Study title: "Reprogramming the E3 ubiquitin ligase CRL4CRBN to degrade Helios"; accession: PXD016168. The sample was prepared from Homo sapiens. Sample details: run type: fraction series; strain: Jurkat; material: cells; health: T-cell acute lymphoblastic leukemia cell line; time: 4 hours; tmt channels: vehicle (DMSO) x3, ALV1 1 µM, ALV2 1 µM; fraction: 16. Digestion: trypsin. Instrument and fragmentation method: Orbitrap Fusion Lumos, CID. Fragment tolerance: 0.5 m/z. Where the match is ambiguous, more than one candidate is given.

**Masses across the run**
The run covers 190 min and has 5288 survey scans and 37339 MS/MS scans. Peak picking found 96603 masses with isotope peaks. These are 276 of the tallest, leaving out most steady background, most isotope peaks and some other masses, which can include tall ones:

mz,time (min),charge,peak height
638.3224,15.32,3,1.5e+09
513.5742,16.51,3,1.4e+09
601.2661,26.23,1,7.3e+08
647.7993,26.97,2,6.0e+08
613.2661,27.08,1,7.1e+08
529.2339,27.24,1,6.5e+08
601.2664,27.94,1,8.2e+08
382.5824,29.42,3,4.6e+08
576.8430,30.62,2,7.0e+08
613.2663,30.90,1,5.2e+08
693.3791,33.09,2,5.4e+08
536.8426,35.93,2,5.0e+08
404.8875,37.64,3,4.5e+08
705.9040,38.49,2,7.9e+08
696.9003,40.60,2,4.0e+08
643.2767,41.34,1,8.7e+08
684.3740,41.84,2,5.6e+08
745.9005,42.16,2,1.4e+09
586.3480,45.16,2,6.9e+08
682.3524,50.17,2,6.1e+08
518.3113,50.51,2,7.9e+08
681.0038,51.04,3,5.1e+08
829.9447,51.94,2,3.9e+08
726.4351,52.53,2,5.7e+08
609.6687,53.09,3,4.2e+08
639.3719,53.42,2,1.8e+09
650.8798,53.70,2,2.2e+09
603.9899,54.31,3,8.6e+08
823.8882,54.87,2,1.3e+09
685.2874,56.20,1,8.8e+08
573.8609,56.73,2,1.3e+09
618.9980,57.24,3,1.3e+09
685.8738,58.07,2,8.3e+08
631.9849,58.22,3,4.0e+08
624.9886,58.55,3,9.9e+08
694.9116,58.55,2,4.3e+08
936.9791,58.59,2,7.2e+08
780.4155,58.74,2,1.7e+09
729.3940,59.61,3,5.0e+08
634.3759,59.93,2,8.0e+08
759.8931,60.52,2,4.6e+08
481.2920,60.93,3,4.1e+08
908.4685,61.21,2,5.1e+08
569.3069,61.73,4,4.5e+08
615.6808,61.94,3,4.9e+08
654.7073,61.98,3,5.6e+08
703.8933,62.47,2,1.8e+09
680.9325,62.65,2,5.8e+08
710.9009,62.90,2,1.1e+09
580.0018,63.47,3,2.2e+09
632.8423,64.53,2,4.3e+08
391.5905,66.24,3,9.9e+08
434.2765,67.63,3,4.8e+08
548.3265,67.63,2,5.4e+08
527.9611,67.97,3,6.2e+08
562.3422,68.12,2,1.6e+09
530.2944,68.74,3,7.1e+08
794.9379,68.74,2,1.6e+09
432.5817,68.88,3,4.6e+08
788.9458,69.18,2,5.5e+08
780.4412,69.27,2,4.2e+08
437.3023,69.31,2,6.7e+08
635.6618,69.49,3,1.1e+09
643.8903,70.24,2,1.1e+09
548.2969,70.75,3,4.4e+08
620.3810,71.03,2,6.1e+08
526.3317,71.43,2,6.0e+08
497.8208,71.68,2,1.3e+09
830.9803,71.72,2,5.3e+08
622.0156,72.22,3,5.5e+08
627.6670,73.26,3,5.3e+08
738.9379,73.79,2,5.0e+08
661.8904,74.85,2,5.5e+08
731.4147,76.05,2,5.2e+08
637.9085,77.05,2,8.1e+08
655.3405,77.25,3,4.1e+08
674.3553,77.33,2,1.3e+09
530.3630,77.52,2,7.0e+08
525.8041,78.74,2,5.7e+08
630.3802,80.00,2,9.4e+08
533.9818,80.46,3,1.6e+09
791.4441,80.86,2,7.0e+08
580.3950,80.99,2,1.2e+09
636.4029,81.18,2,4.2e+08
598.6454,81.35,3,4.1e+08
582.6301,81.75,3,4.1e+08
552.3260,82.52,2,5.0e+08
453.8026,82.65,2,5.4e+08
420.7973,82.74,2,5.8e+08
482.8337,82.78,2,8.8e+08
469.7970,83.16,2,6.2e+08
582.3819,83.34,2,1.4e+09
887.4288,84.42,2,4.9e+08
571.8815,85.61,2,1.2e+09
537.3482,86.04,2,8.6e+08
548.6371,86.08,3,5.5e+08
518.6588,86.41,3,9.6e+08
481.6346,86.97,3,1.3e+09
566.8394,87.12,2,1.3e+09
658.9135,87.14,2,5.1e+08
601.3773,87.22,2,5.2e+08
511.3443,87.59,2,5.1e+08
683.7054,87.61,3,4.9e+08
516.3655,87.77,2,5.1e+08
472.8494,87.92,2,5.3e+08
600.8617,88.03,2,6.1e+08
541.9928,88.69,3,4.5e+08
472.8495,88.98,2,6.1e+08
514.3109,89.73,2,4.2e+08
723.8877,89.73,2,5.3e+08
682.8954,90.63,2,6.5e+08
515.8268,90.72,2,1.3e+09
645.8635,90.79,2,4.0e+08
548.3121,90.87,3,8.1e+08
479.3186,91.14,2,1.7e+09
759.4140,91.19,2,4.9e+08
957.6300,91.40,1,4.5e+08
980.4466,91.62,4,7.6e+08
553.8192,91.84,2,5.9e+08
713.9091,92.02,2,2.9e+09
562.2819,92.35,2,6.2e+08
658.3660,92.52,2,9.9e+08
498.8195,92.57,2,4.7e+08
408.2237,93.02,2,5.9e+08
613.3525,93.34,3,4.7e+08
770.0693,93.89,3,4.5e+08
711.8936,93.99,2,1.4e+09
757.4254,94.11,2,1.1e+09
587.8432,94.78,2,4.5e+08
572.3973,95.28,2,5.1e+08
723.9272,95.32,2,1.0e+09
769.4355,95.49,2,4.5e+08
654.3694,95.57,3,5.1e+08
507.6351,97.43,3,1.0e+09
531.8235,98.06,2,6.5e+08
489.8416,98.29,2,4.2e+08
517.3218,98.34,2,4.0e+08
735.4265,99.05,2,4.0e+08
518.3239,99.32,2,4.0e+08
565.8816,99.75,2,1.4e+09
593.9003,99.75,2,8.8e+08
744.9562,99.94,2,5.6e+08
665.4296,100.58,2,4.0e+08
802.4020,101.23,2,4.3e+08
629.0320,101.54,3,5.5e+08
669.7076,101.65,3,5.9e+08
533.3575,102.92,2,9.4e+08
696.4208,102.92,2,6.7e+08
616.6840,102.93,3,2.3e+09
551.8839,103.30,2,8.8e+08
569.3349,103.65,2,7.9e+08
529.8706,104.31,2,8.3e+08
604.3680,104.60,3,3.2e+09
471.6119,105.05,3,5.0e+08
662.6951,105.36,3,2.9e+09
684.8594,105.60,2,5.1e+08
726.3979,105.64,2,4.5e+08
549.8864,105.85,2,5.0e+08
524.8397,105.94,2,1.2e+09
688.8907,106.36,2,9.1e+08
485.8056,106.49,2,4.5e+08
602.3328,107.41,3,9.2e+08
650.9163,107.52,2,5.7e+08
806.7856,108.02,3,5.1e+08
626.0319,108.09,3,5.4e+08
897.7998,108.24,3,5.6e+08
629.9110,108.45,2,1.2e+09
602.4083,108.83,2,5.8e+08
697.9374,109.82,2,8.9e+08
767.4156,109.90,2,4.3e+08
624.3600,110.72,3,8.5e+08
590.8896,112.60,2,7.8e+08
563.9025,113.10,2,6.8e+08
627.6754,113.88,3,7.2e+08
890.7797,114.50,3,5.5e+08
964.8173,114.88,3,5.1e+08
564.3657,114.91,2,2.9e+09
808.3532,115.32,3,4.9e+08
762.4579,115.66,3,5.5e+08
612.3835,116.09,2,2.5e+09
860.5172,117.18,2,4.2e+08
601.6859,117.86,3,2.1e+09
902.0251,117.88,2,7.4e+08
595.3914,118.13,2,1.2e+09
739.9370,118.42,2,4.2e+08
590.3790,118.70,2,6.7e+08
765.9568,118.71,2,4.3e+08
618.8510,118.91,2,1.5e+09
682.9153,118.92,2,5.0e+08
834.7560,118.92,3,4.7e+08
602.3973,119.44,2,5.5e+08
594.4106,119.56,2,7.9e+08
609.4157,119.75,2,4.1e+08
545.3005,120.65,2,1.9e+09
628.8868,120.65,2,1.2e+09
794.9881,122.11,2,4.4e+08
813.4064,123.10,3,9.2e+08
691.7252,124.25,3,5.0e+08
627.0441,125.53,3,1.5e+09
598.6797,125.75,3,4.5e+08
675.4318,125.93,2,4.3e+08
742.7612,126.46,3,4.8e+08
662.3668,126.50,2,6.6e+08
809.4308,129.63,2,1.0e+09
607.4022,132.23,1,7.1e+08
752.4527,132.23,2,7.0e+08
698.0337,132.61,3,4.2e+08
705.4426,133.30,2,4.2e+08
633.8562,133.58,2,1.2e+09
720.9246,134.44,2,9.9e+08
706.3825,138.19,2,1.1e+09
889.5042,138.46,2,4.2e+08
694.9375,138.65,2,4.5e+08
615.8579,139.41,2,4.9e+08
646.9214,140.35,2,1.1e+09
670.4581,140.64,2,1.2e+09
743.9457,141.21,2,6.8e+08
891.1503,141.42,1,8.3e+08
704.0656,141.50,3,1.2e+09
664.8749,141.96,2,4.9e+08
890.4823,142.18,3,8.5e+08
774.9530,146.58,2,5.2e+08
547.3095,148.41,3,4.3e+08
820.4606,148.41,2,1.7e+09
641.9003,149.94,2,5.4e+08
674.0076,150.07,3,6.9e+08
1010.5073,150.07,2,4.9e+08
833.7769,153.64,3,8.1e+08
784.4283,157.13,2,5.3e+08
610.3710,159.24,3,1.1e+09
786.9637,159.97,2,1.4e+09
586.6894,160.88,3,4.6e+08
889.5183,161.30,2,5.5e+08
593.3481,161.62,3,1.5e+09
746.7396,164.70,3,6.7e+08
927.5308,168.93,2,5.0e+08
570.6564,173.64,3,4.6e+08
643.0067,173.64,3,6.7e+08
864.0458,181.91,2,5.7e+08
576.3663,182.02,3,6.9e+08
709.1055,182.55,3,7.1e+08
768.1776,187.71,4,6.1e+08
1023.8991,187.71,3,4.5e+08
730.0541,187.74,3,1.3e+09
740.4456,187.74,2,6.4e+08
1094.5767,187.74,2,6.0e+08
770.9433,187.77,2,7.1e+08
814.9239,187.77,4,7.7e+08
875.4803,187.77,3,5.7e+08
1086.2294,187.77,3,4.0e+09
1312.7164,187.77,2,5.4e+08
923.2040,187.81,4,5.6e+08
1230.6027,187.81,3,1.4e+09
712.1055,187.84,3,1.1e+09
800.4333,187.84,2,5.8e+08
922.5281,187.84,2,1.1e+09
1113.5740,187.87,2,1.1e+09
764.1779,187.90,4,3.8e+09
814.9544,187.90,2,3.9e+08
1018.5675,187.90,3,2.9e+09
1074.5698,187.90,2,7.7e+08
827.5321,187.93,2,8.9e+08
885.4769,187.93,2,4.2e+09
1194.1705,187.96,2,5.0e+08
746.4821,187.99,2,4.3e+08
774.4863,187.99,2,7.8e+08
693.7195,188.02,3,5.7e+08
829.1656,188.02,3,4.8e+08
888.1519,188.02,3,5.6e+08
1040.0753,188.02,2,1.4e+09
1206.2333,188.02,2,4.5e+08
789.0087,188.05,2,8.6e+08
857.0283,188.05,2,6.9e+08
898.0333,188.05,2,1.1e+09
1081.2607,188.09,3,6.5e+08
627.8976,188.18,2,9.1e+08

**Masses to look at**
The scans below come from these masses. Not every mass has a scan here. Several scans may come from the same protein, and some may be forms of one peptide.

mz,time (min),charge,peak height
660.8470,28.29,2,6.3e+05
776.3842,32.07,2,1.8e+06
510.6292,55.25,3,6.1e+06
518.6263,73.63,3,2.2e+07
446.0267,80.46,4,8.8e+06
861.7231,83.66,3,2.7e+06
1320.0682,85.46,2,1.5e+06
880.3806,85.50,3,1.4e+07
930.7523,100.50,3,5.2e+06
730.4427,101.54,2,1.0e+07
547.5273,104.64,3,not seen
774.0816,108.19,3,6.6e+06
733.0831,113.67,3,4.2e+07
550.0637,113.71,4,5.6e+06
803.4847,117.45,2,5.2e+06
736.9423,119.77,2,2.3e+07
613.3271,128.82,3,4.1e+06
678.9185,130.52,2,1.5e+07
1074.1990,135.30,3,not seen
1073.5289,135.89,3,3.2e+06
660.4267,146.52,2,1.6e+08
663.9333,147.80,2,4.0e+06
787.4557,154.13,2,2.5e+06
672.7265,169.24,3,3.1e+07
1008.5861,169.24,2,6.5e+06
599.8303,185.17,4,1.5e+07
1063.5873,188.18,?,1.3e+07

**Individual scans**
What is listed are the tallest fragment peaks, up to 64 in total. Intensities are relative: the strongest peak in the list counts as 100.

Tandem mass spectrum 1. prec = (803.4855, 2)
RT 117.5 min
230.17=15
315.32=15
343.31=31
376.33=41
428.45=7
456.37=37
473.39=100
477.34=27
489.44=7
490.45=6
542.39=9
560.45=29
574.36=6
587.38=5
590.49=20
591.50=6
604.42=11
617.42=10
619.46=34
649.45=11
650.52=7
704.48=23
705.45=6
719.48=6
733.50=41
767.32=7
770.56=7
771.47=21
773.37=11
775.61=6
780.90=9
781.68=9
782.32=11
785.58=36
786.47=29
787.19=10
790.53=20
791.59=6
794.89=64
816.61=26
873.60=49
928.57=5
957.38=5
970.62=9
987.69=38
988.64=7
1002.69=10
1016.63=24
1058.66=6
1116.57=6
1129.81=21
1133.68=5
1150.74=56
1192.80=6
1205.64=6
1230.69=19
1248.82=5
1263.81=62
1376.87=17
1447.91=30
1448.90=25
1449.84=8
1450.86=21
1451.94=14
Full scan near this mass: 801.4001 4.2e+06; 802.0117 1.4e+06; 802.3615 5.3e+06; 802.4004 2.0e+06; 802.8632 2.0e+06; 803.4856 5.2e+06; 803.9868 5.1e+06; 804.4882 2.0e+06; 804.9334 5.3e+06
Top hit: (tmt)-ILYNGPEITK(tmt) - 99%
Protein: Isoform 5 of Probable E3 ubiquitin-protein ligase HECTD4 (HECTD4, Q9Y4D8-5) (or a close relative)
Identified fragments:
315.32,a1
343.31,b1
376.33,y1
428.45,a2
456.37,b2
477.34,y2
590.49,y3
619.46,b3
719.48,y4
733.50,b4
790.53,b5
791.59,b5 iso1
794.89,prec-H2O++
816.61,y5
873.60,y6
970.62,y7-NH3
987.69,y7
1016.63,b7
1129.81,b8
1133.68,y8-NH3
1150.74,y8
1230.69,b9
1263.81,y9

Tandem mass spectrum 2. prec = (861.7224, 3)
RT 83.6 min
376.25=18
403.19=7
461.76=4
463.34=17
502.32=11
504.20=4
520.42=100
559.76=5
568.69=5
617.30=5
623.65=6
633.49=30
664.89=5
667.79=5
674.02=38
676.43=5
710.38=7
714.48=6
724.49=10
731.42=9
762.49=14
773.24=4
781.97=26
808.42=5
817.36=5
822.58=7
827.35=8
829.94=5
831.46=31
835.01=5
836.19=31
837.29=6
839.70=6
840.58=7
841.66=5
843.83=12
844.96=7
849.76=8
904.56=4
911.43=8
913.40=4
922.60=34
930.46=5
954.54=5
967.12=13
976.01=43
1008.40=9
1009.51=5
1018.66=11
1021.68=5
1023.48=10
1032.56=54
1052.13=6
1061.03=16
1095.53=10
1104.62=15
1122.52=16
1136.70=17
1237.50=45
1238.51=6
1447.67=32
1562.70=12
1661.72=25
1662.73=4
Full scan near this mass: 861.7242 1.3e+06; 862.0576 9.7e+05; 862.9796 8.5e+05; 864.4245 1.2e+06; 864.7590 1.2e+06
Top hit: (tmt)-HTGC(triox)C(cam)GDNDPIDVC(cam)EIGSK(tmt) - 85%
Protein: Inorganic pyrophosphatase (PPA1, Q15181)
Identified fragments:
376.25,y1
461.76,y6++
463.34,y2
502.32,y3-H2O or y7-H2O++
520.42,y3
633.49,y4
664.89,y10-H2O++
667.79,b10++
674.02,y10++
676.43,b4
724.49,b11++
731.42,y11++
762.49,y5
781.97,b12++
808.42,a5
822.58,b13-H2O++
831.46,b13++
904.56,y6-H2O
911.43,b14++
922.60,y6
954.54,y15++
967.12,b15-H2O++
976.01,b15++
1008.40,b7
1009.51,b7 iso1
1021.68,y7
1023.48,b16-H2O++
1032.56,b16++
1052.13,b17-H2O++
1061.03,b17++
1095.53,b18-H2O++
1104.62,b18++
1122.52,b8
1136.70,y8
1237.50,b9
1238.51,b9 iso1
1447.67,b11
1562.70,b12
1661.72,b13
1662.73,b13 iso1

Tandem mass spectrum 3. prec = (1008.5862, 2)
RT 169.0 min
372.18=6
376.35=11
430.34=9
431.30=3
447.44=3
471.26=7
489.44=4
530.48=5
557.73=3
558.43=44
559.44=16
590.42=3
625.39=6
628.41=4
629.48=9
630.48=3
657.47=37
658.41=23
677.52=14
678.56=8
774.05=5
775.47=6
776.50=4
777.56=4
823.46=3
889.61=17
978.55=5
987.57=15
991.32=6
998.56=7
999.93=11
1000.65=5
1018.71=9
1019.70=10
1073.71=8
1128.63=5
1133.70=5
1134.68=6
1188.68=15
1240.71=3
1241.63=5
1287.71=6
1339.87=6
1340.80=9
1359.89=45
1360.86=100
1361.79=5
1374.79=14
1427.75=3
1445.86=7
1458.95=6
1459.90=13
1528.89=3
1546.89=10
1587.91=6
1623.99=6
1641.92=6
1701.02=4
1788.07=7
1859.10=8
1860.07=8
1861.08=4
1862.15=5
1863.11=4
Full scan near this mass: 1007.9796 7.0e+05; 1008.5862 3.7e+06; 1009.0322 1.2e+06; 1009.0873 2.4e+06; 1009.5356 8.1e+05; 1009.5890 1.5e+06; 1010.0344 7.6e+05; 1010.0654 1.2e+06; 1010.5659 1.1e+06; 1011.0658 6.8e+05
Top hit: (tmt)-SLQVPEDELVSTLK(tmt) - 99%
Protein: Ubiquitin-like protein 4A (UBL4A, P11441)
Identified fragments:
376.35,y1
430.34,b2
431.30,b2 iso1
489.44,y2
530.48,a3
558.43,b3
559.44,b3 iso1
590.42,y3
629.48,a4
657.47,b4
677.52,y4
678.56,y4 iso1
889.61,y6
998.56,b7
999.93,prec-H2O++
1000.65,y7-H2O
1018.71,y7
1133.70,y8
1240.71,b9
1339.87,b10
1359.89,y10
1458.95,y11
1623.99,b13-NH3

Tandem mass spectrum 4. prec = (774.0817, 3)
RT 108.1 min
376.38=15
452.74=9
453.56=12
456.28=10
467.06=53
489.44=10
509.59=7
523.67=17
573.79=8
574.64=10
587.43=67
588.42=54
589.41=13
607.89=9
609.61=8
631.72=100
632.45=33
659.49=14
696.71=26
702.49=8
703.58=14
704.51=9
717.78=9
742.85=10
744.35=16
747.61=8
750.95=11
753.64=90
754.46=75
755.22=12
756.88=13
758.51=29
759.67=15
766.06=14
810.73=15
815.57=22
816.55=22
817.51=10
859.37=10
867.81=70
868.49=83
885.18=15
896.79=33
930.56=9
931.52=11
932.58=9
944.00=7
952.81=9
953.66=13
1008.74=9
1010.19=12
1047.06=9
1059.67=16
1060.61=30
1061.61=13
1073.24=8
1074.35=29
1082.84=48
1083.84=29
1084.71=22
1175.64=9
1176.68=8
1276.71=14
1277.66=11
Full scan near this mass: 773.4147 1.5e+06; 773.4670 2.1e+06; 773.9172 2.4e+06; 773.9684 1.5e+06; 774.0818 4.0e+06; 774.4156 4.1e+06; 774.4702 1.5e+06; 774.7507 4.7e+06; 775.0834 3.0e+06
Top hit: (tmt)-K(tmt)ESEITDEDIDGILER - 99%
Protein: SWI/SNF-related matrix-associated actin-dependent regulator of chromatin subfamily A member 5 (SMARCA5, O60264)
Identified fragments:
467.06,b4++
523.67,b5++
573.79,b6++
587.43,y5
631.72,b7++
702.49,y6
753.64,b9++
815.57,y7
867.81,b11++ or y15++
930.56,y8
952.81,b13++
1059.67,y9

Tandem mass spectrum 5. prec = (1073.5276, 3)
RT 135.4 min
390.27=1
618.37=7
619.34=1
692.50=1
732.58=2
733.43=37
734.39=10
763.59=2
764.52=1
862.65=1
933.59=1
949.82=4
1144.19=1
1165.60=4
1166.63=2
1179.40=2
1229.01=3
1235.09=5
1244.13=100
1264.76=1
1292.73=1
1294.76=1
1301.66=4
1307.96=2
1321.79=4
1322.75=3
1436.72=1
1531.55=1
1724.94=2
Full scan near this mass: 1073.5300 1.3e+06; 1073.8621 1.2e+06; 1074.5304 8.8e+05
Top hit: (tmt)-C(cam)LDDPPAQIREEEDEMGAAVASGTAK(tmt) - 90%
Protein: Phosphatidylinositol 4-kinase beta (PI4KB, Q9UBF8)
Identified fragments:
390.27,b1
618.37,b3
619.34,b3 iso1
692.50,y5
733.43,b4
734.39,b4 iso1
763.59,y6
764.52,y6 iso1
933.59,y8
949.82,b14++
1179.40,b19++
1229.01,b20++
1307.96,b22++
1321.79,y12
1322.75,y12 iso1
1436.72,y13

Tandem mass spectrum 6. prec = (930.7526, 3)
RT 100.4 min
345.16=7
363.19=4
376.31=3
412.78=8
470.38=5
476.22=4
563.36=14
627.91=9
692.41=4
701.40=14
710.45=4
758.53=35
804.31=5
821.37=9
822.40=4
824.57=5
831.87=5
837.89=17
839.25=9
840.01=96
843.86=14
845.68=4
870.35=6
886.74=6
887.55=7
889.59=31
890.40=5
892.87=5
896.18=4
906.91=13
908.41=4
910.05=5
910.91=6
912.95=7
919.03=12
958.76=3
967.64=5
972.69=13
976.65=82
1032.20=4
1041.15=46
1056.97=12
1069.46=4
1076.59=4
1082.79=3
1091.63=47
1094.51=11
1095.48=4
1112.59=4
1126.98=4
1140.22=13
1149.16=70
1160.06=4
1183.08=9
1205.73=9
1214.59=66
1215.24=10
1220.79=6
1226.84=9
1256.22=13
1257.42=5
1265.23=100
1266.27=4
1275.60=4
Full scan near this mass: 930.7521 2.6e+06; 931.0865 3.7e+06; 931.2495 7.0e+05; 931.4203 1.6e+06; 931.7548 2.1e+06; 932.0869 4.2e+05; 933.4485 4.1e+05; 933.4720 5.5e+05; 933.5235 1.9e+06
Top hit: NFTMDTESSVYNFEGEDYREK(tmt) - 99%
Protein: SWI/SNF-related matrix-associated actin-dependent regulator of chromatin subfamily A member 5 (SMARCA5, O60264)
Identified fragments:
345.16,b3-H2O
363.19,b3
376.31,y1
412.78,y4++
470.38,y5++
476.22,b4-H2O
563.36,y7++
627.91,y8++
701.40,y9++
710.45,b6
758.53,y10++
821.37,b7-H2O
822.40,b7-H2O iso1
839.25,b7
840.01,y11++
843.86,y19+++
889.59,y12++
908.41,b8-H2O
976.65,y14++
1041.15,y15++
1091.63,y16++
1094.51,b10-H2O
1095.48,b10-H2O iso1
1112.59,b10
1140.22,y17-H2O++
1149.16,y17++
1205.73,y18-H2O++
1214.59,y18++
1256.22,y19-H2O++
1265.23,y19++
1275.60,b11

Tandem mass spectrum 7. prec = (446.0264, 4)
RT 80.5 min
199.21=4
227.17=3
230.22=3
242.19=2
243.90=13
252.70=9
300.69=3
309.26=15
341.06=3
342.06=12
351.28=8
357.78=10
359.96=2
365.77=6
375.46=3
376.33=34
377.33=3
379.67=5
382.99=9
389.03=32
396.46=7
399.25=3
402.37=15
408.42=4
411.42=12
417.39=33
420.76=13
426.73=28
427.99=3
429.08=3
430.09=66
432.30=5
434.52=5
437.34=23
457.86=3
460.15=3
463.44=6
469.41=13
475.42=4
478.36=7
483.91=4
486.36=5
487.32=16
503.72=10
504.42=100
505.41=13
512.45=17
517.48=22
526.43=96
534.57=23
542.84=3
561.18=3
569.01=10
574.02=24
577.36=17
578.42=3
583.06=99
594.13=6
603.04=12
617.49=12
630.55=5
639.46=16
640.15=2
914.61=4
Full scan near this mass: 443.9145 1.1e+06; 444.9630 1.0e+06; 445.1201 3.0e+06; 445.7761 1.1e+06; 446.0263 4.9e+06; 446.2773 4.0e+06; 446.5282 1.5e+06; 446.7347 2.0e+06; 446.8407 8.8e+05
Top hit: (tmt)-TFVHTVHLLQK(tmt) - 99%
Protein: Isoform 5 of Probable E3 ubiquitin-protein ligase HECTD4 (HECTD4, Q9Y4D8-5)
Identified fragments:
252.70,y2++
309.26,y3++
357.78,b4++
376.33,y1
377.33,y1 iso1
389.03,b8+++
402.37,y8+++
408.42,b5++
426.73,b9+++
434.52,y5++
457.86,b6++
469.41,b10+++
478.36,b2
483.91,y6++
486.36,y2-H2O
487.32,y2-NH3
504.42,y2
505.41,y2 iso1
517.48,b7-H2O++
526.43,b7++
534.57,y7++
574.02,b8-H2O++
577.36,b3
578.42,b3 iso1
583.06,b8++
603.04,y8++
617.49,y3
639.46,b9++
914.61,b6

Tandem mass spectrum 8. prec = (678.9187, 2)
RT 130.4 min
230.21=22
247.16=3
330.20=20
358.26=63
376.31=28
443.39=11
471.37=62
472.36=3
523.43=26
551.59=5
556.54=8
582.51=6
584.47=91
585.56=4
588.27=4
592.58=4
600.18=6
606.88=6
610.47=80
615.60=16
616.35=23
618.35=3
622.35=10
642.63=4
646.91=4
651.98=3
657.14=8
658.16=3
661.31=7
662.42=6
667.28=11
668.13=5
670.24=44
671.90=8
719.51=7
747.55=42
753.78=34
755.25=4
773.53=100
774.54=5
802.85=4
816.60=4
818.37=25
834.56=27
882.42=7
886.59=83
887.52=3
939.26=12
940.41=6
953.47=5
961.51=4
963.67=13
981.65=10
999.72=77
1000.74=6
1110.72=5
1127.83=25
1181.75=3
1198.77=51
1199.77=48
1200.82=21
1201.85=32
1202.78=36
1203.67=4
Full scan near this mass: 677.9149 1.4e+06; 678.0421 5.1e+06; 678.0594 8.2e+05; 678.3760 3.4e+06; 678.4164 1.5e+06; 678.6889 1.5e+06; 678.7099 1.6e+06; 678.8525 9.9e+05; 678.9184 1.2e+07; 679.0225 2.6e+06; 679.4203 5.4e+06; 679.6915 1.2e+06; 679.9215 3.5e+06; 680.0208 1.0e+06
Top hit: (tmt)-QLLYSFK(tmt) - 99%
Protein: FSD1-like protein (FSD1L, Q9BXM9)
Identified fragments:
330.20,a1
358.26,b1
376.31,y1
443.39,a2
471.37,b2
472.36,b2 iso1
523.43,y2
556.54,a3
584.47,b3
585.56,b3 iso1
610.47,y3
670.24,prec-H2O++
719.51,a4
747.55,b4
773.53,y4
774.54,y4 iso1
816.60,b5-H2O
834.56,b5
886.59,y5
887.52,y5 iso1
963.67,b6-H2O
981.65,b6
999.72,y6
1000.74,y6 iso1

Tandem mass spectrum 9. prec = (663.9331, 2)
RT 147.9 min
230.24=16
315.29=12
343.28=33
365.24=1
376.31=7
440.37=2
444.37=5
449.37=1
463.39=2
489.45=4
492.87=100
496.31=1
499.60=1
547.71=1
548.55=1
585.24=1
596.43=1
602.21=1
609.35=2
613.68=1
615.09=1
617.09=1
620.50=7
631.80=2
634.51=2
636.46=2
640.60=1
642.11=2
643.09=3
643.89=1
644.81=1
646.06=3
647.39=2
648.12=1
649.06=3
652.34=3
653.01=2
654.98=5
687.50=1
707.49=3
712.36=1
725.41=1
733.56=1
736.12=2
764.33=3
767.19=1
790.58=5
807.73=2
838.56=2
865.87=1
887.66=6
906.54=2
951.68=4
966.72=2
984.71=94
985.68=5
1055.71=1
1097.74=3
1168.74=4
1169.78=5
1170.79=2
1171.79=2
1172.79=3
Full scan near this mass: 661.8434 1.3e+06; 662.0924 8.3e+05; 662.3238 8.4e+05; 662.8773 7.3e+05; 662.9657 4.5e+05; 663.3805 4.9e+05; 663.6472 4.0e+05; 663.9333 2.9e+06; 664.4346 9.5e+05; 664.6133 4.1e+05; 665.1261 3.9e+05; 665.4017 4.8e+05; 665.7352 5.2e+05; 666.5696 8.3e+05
Top hit: (tmt)-LPPGIMIK(tmt) - 99%
Protein: Isoform 5 of Probable E3 ubiquitin-protein ligase HECTD4 (HECTD4, Q9Y4D8-5) (or a close relative)
Identified fragments:
315.29,a1
343.28,b1
376.31,y1
440.37,b2
444.37,y6++
489.45,y2
492.87,y7++
620.50,y3
654.98,prec-H2O++
707.49,b5
790.58,y5
838.56,b6
887.66,y6
951.68,b7
984.71,y7
985.68,y7 iso1

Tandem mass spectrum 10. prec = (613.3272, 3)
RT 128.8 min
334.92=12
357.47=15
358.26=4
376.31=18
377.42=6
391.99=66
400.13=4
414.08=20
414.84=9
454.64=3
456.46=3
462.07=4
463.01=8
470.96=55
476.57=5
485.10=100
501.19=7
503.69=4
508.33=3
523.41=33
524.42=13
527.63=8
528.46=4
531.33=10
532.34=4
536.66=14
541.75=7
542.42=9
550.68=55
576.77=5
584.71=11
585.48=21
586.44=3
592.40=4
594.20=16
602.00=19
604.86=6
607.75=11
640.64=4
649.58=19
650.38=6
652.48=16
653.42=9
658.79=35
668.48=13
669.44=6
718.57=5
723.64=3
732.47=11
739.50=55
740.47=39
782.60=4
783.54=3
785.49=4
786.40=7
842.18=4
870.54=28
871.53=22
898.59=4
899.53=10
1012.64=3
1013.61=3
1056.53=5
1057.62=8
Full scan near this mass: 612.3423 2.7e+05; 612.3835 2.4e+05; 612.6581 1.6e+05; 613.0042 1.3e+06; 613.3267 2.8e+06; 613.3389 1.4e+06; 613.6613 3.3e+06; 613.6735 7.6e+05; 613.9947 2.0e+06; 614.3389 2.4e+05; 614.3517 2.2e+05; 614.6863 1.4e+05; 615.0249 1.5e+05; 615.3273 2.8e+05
Top hit: (tmt)-STLHNWMSEFK(tmt) - 99%
Protein: SWI/SNF-related matrix-associated actin-dependent regulator of chromatin subfamily A member 5 (SMARCA5, O60264)
Identified fragments:
334.92,b4++
376.31,y1
377.42,y1 iso1
391.99,b5++
485.10,b6++
523.41,y2
524.42,y2 iso1
531.33,b3
532.34,b3 iso1
550.68,b7++
594.20,b8++
607.75,prec-H2O+++
649.58,b9-H2O++
652.48,y3
658.79,b9++
668.48,b4
669.44,b4 iso1
739.50,y4
782.60,b5
870.54,y5
1056.53,y6

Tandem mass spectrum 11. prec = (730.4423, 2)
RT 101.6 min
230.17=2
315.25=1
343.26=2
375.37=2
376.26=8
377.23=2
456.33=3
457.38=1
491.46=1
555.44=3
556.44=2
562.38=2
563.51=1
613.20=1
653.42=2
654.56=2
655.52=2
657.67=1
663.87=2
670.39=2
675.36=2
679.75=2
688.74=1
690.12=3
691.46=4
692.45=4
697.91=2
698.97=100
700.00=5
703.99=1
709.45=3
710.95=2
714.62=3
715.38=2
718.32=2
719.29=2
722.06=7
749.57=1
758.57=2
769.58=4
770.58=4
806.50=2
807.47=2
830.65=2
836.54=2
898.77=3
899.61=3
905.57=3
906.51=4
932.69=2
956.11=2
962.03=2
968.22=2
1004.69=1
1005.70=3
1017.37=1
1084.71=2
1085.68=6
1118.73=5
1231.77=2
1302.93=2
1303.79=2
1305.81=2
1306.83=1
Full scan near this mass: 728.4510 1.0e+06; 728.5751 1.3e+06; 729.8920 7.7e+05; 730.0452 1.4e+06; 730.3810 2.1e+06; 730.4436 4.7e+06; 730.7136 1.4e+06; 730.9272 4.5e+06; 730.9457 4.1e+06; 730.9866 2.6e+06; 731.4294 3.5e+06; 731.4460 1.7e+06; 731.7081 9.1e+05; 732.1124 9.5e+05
Top hit: (tmt)-ILVVDEADK(tmt) - 90%
Protein: von Willebrand factor A domain-containing protein 8 (VWA8, A3KMH1)
Identified fragments:
343.26,b1
376.26,y1
377.23,y1 iso1
456.33,b2
457.38,b2 iso1
555.44,b3
562.38,y3
654.56,b4
691.46,y4
769.58,b5
905.57,y6

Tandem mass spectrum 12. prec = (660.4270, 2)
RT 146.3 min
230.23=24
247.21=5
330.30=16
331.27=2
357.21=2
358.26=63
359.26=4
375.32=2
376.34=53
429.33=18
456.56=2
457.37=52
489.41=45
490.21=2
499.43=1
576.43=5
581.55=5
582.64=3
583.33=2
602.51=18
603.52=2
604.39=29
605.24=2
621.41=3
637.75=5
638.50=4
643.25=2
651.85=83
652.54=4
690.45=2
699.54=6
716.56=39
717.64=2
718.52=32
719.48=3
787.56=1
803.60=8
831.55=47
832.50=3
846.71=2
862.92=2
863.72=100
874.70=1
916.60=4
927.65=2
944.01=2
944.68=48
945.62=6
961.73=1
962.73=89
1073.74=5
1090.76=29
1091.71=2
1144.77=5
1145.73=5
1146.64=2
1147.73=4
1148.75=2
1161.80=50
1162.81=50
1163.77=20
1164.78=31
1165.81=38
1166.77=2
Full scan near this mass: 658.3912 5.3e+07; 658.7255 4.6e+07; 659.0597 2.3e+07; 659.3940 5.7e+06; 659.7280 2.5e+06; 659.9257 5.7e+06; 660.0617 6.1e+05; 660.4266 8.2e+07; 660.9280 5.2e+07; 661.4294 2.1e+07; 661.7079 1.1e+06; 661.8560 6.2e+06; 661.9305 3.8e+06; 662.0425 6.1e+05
Top hit: (tmt)-QVFNLLK(tmt) - 99%
Protein: Diacylglycerol kinase alpha (DGKA, P23743)
Identified fragments:
330.30,a1
358.26,b1
376.34,y1
429.33,a2
457.37,b2
489.41,y2
490.21,y2 iso1
576.43,a3
602.51,y3
603.52,y3 iso1
604.39,b3
605.24,b3 iso1
651.85,prec-H2O++
690.45,a4
699.54,y4-NH3
716.56,y4
717.64,y4 iso1
718.52,b4
719.48,b4 iso1
803.60,a5
831.55,b5
832.50,b5 iso1
863.72,y5
916.60,a6
927.65,b6-NH3
944.68,b6
962.73,y6

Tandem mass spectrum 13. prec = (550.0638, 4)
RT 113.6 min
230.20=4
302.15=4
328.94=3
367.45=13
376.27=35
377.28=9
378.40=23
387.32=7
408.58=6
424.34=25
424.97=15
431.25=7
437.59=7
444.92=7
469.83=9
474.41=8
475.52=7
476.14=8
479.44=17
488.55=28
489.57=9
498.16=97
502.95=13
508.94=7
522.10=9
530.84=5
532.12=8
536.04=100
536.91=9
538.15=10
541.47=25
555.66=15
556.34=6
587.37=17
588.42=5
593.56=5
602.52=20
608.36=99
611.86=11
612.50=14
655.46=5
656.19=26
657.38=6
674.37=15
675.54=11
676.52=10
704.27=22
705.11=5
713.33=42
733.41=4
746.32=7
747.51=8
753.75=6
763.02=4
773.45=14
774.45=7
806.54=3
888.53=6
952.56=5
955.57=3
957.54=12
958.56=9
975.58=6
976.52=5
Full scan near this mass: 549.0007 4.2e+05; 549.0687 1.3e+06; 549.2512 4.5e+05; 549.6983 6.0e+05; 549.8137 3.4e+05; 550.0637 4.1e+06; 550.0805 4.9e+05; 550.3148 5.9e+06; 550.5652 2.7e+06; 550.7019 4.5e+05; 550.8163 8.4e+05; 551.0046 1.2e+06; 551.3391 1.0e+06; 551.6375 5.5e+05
Top hit: (tmt)-DEISVDSLDFNK(tmt)K(tmt) - 99%
Protein: Serine/threonine-protein phosphatase 2A 55 kDa regulatory subunit B alpha isoform (PPP2R2A, P63151) (or a close relative)
Identified fragments:
367.45,y2++
376.27,y1
377.28,y1 iso1
424.34,y3++
444.92,b6++
474.41,b2
479.44,b7-H2O++
488.55,b7++
498.16,y4++
536.04,b8-H2O++
587.37,b3
588.42,b3 iso1
602.52,b9++
611.86,y6++
655.46,y7++
674.37,b4
713.33,y8++
773.45,b5
774.45,b5 iso1
888.53,b6
957.54,b7-H2O
975.58,b7

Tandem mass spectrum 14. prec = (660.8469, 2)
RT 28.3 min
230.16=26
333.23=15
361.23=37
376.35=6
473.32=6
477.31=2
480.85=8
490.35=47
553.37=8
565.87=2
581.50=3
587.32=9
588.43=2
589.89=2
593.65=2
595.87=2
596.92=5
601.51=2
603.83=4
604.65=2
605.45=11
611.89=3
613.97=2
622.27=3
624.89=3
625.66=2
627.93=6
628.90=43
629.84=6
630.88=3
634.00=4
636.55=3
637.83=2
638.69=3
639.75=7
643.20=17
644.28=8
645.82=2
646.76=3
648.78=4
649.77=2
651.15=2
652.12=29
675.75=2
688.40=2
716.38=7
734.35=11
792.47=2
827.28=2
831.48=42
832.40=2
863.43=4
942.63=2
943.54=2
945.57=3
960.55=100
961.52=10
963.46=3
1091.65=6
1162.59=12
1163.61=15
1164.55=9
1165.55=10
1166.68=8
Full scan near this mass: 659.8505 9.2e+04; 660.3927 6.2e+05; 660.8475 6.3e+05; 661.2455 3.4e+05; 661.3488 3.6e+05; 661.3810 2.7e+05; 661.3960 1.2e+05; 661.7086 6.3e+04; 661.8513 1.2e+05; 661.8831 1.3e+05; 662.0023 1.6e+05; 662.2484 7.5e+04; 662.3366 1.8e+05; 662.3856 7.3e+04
Top hit: (tmt)-MPEEDNK(tmt) - 99%
Protein: FSD1-like protein (FSD1L, Q9BXM9)
Identified fragments:
333.23,a1
361.23,b1
376.35,y1
473.32,y2-NH3
480.85,y6++
490.35,y2
587.32,b3
605.45,y3
652.12,prec-H2O++
688.40,a4
734.35,y4
831.48,b5
832.40,b5 iso1
863.43,y5
945.57,b6
960.55,y6
961.52,y6 iso1

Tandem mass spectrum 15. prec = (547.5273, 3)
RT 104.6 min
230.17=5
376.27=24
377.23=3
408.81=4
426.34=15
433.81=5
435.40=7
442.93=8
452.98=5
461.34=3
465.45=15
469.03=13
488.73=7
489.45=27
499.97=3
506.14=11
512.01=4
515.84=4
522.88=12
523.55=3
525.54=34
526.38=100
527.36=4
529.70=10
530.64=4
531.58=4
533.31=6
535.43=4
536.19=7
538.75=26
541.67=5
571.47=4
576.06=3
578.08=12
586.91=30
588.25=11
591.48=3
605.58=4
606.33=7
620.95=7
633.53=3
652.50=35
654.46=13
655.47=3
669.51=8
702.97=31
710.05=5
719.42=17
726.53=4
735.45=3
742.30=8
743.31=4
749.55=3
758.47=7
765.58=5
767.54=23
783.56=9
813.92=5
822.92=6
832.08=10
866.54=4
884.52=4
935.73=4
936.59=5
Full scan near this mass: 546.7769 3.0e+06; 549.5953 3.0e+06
Top hit: no reliable match

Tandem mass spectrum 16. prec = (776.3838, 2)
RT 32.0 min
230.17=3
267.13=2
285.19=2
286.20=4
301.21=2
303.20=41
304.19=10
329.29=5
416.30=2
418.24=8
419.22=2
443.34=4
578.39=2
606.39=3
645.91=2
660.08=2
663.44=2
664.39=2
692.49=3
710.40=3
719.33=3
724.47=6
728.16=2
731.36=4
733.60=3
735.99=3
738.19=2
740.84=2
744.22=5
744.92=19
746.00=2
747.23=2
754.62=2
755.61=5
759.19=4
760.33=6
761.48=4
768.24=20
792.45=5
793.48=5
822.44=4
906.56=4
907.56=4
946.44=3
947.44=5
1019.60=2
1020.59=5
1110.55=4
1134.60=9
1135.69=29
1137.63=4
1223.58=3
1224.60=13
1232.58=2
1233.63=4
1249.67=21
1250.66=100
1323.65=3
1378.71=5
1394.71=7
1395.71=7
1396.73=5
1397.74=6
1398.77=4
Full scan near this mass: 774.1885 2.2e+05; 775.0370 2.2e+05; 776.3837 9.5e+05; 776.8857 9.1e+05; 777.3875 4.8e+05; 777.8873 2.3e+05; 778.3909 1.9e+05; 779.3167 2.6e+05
Top hit: (tmt)-VNYGENIDDQR - 99%
Protein: Beta-galactosidase-1-like protein 2 (GLB1L2, Q8IW92)
Identified fragments:
285.19,y2-H2O
286.20,y2-NH3
301.21,a1
303.20,y2
329.29,b1
418.24,y3
419.22,y3 iso1
443.34,b2
578.39,a3
606.39,b3
663.44,b4
760.33,y6
768.24,prec-NH3++
792.45,b5
906.56,b6
946.44,y8
1019.60,b7
1134.60,b8
1223.58,y10
1232.58,b9-NH3
1249.67,b9

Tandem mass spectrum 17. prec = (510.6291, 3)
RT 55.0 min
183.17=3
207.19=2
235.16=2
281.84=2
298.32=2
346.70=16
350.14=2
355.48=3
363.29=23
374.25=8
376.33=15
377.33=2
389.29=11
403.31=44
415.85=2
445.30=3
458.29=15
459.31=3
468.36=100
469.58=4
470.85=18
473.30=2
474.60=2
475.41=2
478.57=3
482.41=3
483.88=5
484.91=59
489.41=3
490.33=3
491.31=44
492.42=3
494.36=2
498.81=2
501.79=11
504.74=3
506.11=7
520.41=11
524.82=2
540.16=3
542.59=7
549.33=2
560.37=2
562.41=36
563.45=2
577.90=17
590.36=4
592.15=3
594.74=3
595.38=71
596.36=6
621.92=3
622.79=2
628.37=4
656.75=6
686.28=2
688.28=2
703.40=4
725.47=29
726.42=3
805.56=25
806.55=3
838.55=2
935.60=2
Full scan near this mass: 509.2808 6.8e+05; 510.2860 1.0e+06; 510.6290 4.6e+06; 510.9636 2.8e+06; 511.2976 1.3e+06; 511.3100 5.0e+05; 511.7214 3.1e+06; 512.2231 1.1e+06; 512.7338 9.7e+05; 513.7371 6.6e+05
Top hit: (tmt)-HDIPIYADK(tmt) - 99%
Protein: Inorganic pyrophosphatase (PPA1, Q15181)
Identified fragments:
298.32,b3++
346.70,b4++
363.29,y4++
376.33,y1
377.33,y1 iso1
403.31,b5++
468.36,y6++
482.41,b2
484.91,b6++
491.31,y2
492.42,y2 iso1
520.41,b7++
562.41,y3
563.45,y3 iso1
577.90,b8++
595.38,b3
596.36,b3 iso1
725.47,y4
726.42,y4 iso1
805.56,b5
806.55,b5 iso1
838.55,y5
935.60,y6

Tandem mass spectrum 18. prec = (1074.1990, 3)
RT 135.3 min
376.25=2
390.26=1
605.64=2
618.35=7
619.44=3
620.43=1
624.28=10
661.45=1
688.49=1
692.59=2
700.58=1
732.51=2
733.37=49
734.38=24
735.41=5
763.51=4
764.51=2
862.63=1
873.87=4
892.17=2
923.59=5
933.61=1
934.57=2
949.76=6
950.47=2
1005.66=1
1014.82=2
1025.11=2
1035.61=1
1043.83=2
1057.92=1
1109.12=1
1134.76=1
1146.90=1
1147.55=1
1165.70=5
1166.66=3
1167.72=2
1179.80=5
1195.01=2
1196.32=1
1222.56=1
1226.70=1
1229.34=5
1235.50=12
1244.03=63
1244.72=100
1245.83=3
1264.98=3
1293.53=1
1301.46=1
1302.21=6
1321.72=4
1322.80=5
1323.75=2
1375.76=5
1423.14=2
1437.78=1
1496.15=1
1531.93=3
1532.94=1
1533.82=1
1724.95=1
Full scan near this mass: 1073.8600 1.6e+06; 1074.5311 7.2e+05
Top hit: (tmt)-C(cam)LDDPPAQIREEEDEMGAAVASGTAK(tmt) with an M+2 precursor - 95%
Protein: Phosphatidylinositol 4-kinase beta (PI4KB, Q9UBF8)
Identified fragments:
618.35,b3
619.44,b3 iso1
733.37,b4
734.38,b4 iso1
763.51,y6
764.51,y6 iso1
949.76,b14++
1235.50,y22-NH3++
1244.03,y22++
1321.72,y12

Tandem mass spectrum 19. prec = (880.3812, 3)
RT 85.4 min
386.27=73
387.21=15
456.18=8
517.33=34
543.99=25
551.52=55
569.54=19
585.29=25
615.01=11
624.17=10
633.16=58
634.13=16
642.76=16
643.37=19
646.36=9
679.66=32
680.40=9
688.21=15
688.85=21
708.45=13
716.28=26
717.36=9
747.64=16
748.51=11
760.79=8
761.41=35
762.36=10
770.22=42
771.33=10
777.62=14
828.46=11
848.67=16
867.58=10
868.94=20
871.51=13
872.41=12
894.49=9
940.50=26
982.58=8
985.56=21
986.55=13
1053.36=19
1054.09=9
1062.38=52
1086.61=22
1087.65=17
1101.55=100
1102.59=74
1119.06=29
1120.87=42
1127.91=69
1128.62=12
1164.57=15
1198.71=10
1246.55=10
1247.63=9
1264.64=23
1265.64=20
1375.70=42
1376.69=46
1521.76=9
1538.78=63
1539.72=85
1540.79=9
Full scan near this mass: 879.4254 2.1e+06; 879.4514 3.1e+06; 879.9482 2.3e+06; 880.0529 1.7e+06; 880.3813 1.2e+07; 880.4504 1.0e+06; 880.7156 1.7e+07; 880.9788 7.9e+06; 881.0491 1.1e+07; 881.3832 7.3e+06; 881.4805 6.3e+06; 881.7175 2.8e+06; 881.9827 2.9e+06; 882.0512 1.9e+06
Top hit: (tmt)-SLDYYNTC(cam)EYPNEDEMPNR - 99%
Protein: Serrate RNA effector molecule homolog (SRRT, Q9BXP5)
Identified fragments:
386.27,y3
387.21,y3 iso1
517.33,y4
543.99,b7++
551.52,y9++
633.16,y10++
646.36,y5
679.66,b9-H2O++
708.45,b4
761.41,y6
762.36,y6 iso1
770.22,b10++
777.62,y12++
871.51,b5
985.56,b6
986.55,b6 iso1
1062.38,b15++
1086.61,b7
1087.65,b7 iso1
1101.55,y9
1102.59,y9 iso1
1127.91,b16++
1246.55,b8 or y10-H2O
1264.64,y10
1265.64,y10 iso1
1375.70,b9
1521.76,b10-NH3
1538.78,b10

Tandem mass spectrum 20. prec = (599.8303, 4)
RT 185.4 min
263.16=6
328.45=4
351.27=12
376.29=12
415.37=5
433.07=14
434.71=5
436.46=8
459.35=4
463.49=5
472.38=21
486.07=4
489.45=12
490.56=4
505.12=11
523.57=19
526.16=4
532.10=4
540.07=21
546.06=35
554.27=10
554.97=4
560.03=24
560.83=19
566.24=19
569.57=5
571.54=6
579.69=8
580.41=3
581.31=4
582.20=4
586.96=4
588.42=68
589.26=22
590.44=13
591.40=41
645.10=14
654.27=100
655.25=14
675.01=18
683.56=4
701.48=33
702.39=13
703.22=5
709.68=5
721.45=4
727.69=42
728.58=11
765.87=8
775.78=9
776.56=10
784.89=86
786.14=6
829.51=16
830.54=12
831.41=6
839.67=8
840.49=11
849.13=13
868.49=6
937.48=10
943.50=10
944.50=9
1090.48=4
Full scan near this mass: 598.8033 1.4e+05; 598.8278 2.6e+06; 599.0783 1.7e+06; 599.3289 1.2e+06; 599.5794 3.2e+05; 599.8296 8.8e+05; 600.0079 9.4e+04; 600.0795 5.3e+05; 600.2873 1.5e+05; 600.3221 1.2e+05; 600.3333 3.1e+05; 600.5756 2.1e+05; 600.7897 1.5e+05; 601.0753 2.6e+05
Top hit: (tmt)-NDEIQNFIDTLHHTLK(tmt) - 99%
Protein: FSD1-like protein (FSD1L, Q9BXM9)
Identified fragments:
351.27,b4++
376.29,y1
433.07,y5++
436.46,y9+++
459.35,b2
472.38,y2-NH3 or b6++
489.45,y2
490.56,y2 iso1
523.57,y11+++
540.07,y7++
546.06,b7++
566.24,y12+++
588.42,b3
589.26,b3 iso1
590.44,y3
645.10,y9-H2O++
654.27,y9++
701.48,b4
702.39,b4 iso1
727.69,y10++ or y4
784.89,y11++
829.51,b5
839.67,y12-H2O++
943.50,b6
1090.48,b7

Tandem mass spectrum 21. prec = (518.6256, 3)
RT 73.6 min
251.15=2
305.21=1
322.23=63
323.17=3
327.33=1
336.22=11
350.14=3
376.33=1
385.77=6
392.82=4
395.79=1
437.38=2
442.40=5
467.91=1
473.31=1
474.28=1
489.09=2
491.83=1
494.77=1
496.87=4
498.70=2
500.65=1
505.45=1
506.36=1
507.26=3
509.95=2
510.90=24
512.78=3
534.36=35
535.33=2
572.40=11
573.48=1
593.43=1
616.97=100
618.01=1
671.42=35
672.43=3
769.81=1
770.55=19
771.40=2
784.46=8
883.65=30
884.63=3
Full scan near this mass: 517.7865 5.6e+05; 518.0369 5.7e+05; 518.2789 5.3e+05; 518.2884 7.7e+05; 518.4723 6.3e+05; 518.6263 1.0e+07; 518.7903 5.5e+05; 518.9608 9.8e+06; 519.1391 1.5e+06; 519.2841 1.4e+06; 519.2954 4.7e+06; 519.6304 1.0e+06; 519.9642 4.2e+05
Top hit: (tmt)-ENVVVIHPDFR - 99%
Protein: von Willebrand factor A domain-containing protein 8 (VWA8, A3KMH1)
Identified fragments:
322.23,y2
336.22,y5++
385.77,b5++
392.82,y6++
510.90,b7++
512.78,prec-H2O+++
534.36,y4
535.33,y4 iso1
572.40,b3
573.48,b3 iso1
616.97,b9++
671.42,y5
672.43,y5 iso1
770.55,b5
771.40,b5 iso1
784.46,y6
883.65,b6 or y7

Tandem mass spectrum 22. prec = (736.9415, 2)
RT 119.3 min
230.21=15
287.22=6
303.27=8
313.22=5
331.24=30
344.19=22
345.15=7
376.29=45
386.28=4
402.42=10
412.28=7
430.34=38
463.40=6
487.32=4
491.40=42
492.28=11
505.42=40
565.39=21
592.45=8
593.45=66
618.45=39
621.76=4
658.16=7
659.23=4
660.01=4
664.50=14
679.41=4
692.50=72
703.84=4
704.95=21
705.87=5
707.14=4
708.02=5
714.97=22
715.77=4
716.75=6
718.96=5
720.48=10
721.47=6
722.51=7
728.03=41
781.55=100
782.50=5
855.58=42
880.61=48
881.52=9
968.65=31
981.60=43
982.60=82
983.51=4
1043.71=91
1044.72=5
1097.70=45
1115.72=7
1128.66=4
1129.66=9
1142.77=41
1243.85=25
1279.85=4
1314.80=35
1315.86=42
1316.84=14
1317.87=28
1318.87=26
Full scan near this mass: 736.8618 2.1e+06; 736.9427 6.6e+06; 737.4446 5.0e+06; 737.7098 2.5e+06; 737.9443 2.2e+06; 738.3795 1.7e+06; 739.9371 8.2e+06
Top hit: (tmt)-TVYVYLEK(tmt) - 99%
Protein: Cohesin subunit SA-2 (STAG2, Q8N3U4)
Identified fragments:
303.27,a1
331.24,b1
376.29,y1
402.42,a2
412.28,b2-H2O
430.34,b2
487.32,y2-H2O
505.42,y2
565.39,a3
593.45,b3
618.45,y3
664.50,a4
692.50,b4
728.03,prec-H2O++
781.55,y4
782.50,y4 iso1
855.58,b5
880.61,y5
881.52,y5 iso1
968.65,b6
1043.71,y6
1044.72,y6 iso1
1097.70,b7
1142.77,y7

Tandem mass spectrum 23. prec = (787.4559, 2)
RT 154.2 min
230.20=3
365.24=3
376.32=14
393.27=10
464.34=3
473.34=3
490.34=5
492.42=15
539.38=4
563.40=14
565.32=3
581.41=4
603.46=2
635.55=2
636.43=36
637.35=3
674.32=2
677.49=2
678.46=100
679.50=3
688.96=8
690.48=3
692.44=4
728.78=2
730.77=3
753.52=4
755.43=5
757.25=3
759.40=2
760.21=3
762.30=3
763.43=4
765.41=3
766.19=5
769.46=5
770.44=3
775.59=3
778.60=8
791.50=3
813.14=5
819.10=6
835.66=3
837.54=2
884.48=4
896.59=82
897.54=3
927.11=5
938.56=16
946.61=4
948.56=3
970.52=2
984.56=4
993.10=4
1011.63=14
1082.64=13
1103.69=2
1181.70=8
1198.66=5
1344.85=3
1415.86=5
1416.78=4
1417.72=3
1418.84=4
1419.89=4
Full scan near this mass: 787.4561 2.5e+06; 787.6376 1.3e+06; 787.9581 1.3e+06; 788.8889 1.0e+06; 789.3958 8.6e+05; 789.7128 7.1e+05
Top hit: (tmt)-YVAN(deam)LFPYK(tmt) - 65%; or (tmt)-YVAN(deam)IFPYK(tmt) - 30%
The I/L forms fit the peaks equally well.
Protein: Inorganic pyrophosphatase (PPA1, Q15181) (or a close relative)
Identified fragments for the leading candidate:
365.24,a1
376.32,y1
393.27,b1
464.34,a2
492.42,b2
539.38,y2
563.40,b3
636.43,y3
637.35,y3 iso1
678.46,b4
679.50,b4 iso1
778.60,prec-H2O++
791.50,b5
896.59,y5
897.54,y5 iso1
938.56,b6
1011.63,y6
1082.64,y7
1198.66,b8

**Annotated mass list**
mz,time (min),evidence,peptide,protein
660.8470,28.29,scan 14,(tmt)-MPEEDNK(tmt),FSD1L
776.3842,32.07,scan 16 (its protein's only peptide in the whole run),(tmt)-VNYGENIDDQR,GLB1L2 (rests on one peptide)
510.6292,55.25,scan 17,(tmt)-HDIPIYADK(tmt),PPA1
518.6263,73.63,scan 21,(tmt)-ENVVVIHPDFR,VWA8
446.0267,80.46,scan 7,(tmt)-TFVHTVHLLQK(tmt),HECTD4
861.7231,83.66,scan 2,(tmt)-HTGC(triox)C(cam)GDNDPIDVC(cam)EIGSK(tmt),PPA1
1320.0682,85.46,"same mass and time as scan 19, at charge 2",(tmt)-SLDYYNTC(cam)EYPNEDEMPNR,SRRT
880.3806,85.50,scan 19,(tmt)-SLDYYNTC(cam)EYPNEDEMPNR,SRRT
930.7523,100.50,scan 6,NFTMDTESSVYNFEGEDYREK(tmt),SMARCA5
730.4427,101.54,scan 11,(tmt)-ILVVDEADK(tmt),VWA8
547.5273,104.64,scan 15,unlabelled,-
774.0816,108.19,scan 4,(tmt)-K(tmt)ESEITDEDIDGILER,SMARCA5
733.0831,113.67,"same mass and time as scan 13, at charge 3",(tmt)-DEISVDSLDFNK(tmt)K(tmt),PPP2R2A (or a close relative)
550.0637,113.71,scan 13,(tmt)-DEISVDSLDFNK(tmt)K(tmt),PPP2R2A (or a close relative)
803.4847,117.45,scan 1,(tmt)-ILYNGPEITK(tmt),HECTD4 (or a close relative)
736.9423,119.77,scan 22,(tmt)-TVYVYLEK(tmt),STAG2
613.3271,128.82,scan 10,(tmt)-STLHNWMSEFK(tmt),SMARCA5
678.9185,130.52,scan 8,(tmt)-QLLYSFK(tmt),FSD1L
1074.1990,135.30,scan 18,(tmt)-C(cam)LDDPPAQIREEEDEMGAAVASGTAK(tmt) with an M+2 precursor,PI4KB
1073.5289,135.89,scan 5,(tmt)-C(cam)LDDPPAQIREEEDEMGAAVASGTAK(tmt),PI4KB
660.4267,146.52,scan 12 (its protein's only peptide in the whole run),(tmt)-QVFNLLK(tmt),DGKA (rests on one peptide)
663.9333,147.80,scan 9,(tmt)-LPPGIMIK(tmt),HECTD4 (or a close relative)
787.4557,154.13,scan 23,(tmt)-YVAN(deam)LFPYK(tmt) (I or L uncertain),PPA1 (or a close relative)
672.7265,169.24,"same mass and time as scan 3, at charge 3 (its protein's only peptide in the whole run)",(tmt)-SLQVPEDELVSTLK(tmt),UBL4A (rests on one peptide)
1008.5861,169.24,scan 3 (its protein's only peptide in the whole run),(tmt)-SLQVPEDELVSTLK(tmt),UBL4A (rests on one peptide)
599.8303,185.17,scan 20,(tmt)-NDEIQNFIDTLHHTLK(tmt),FSD1L
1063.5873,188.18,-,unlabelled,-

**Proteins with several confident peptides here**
- Scans 1, 7 and 9: 3 peptides of Isoform 5 of Probable E3 ubiquitin-protein ligase HECTD4 (HECTD4, Q9Y4D8-5). These scans cover residues 237-247, 1214-1223 and 1293-1300 of its 1321 residues. 2 of the peptides could also come from a close relative.
- Scans 2, 17 and 23: 3 peptides of Inorganic pyrophosphatase (PPA1, Q15181). These scans cover residues 33-41, 80-88 and 110-128 of its 289 residues. 1 of the peptides could also come from a close relative.
- Scans 4, 6 and 10: 3 peptides of SWI/SNF-related matrix-associated actin-dependent regulator of chromatin subfamily A member 5 (SMARCA5, O60264). These scans cover residues 239-249, 665-680 and 702-722 of its 1052 residues.
- Scans 8, 14 and 20: 3 peptides of FSD1-like protein (FSD1L, Q9BXM9). These scans cover residues 51-66, 220-226 and 471-477 of its 530 residues.
- Scans 11 and 21: 2 peptides of von Willebrand factor A domain-containing protein 8 (VWA8, A3KMH1). These scans cover residues 843-851 and 888-898 of its 1905 residues.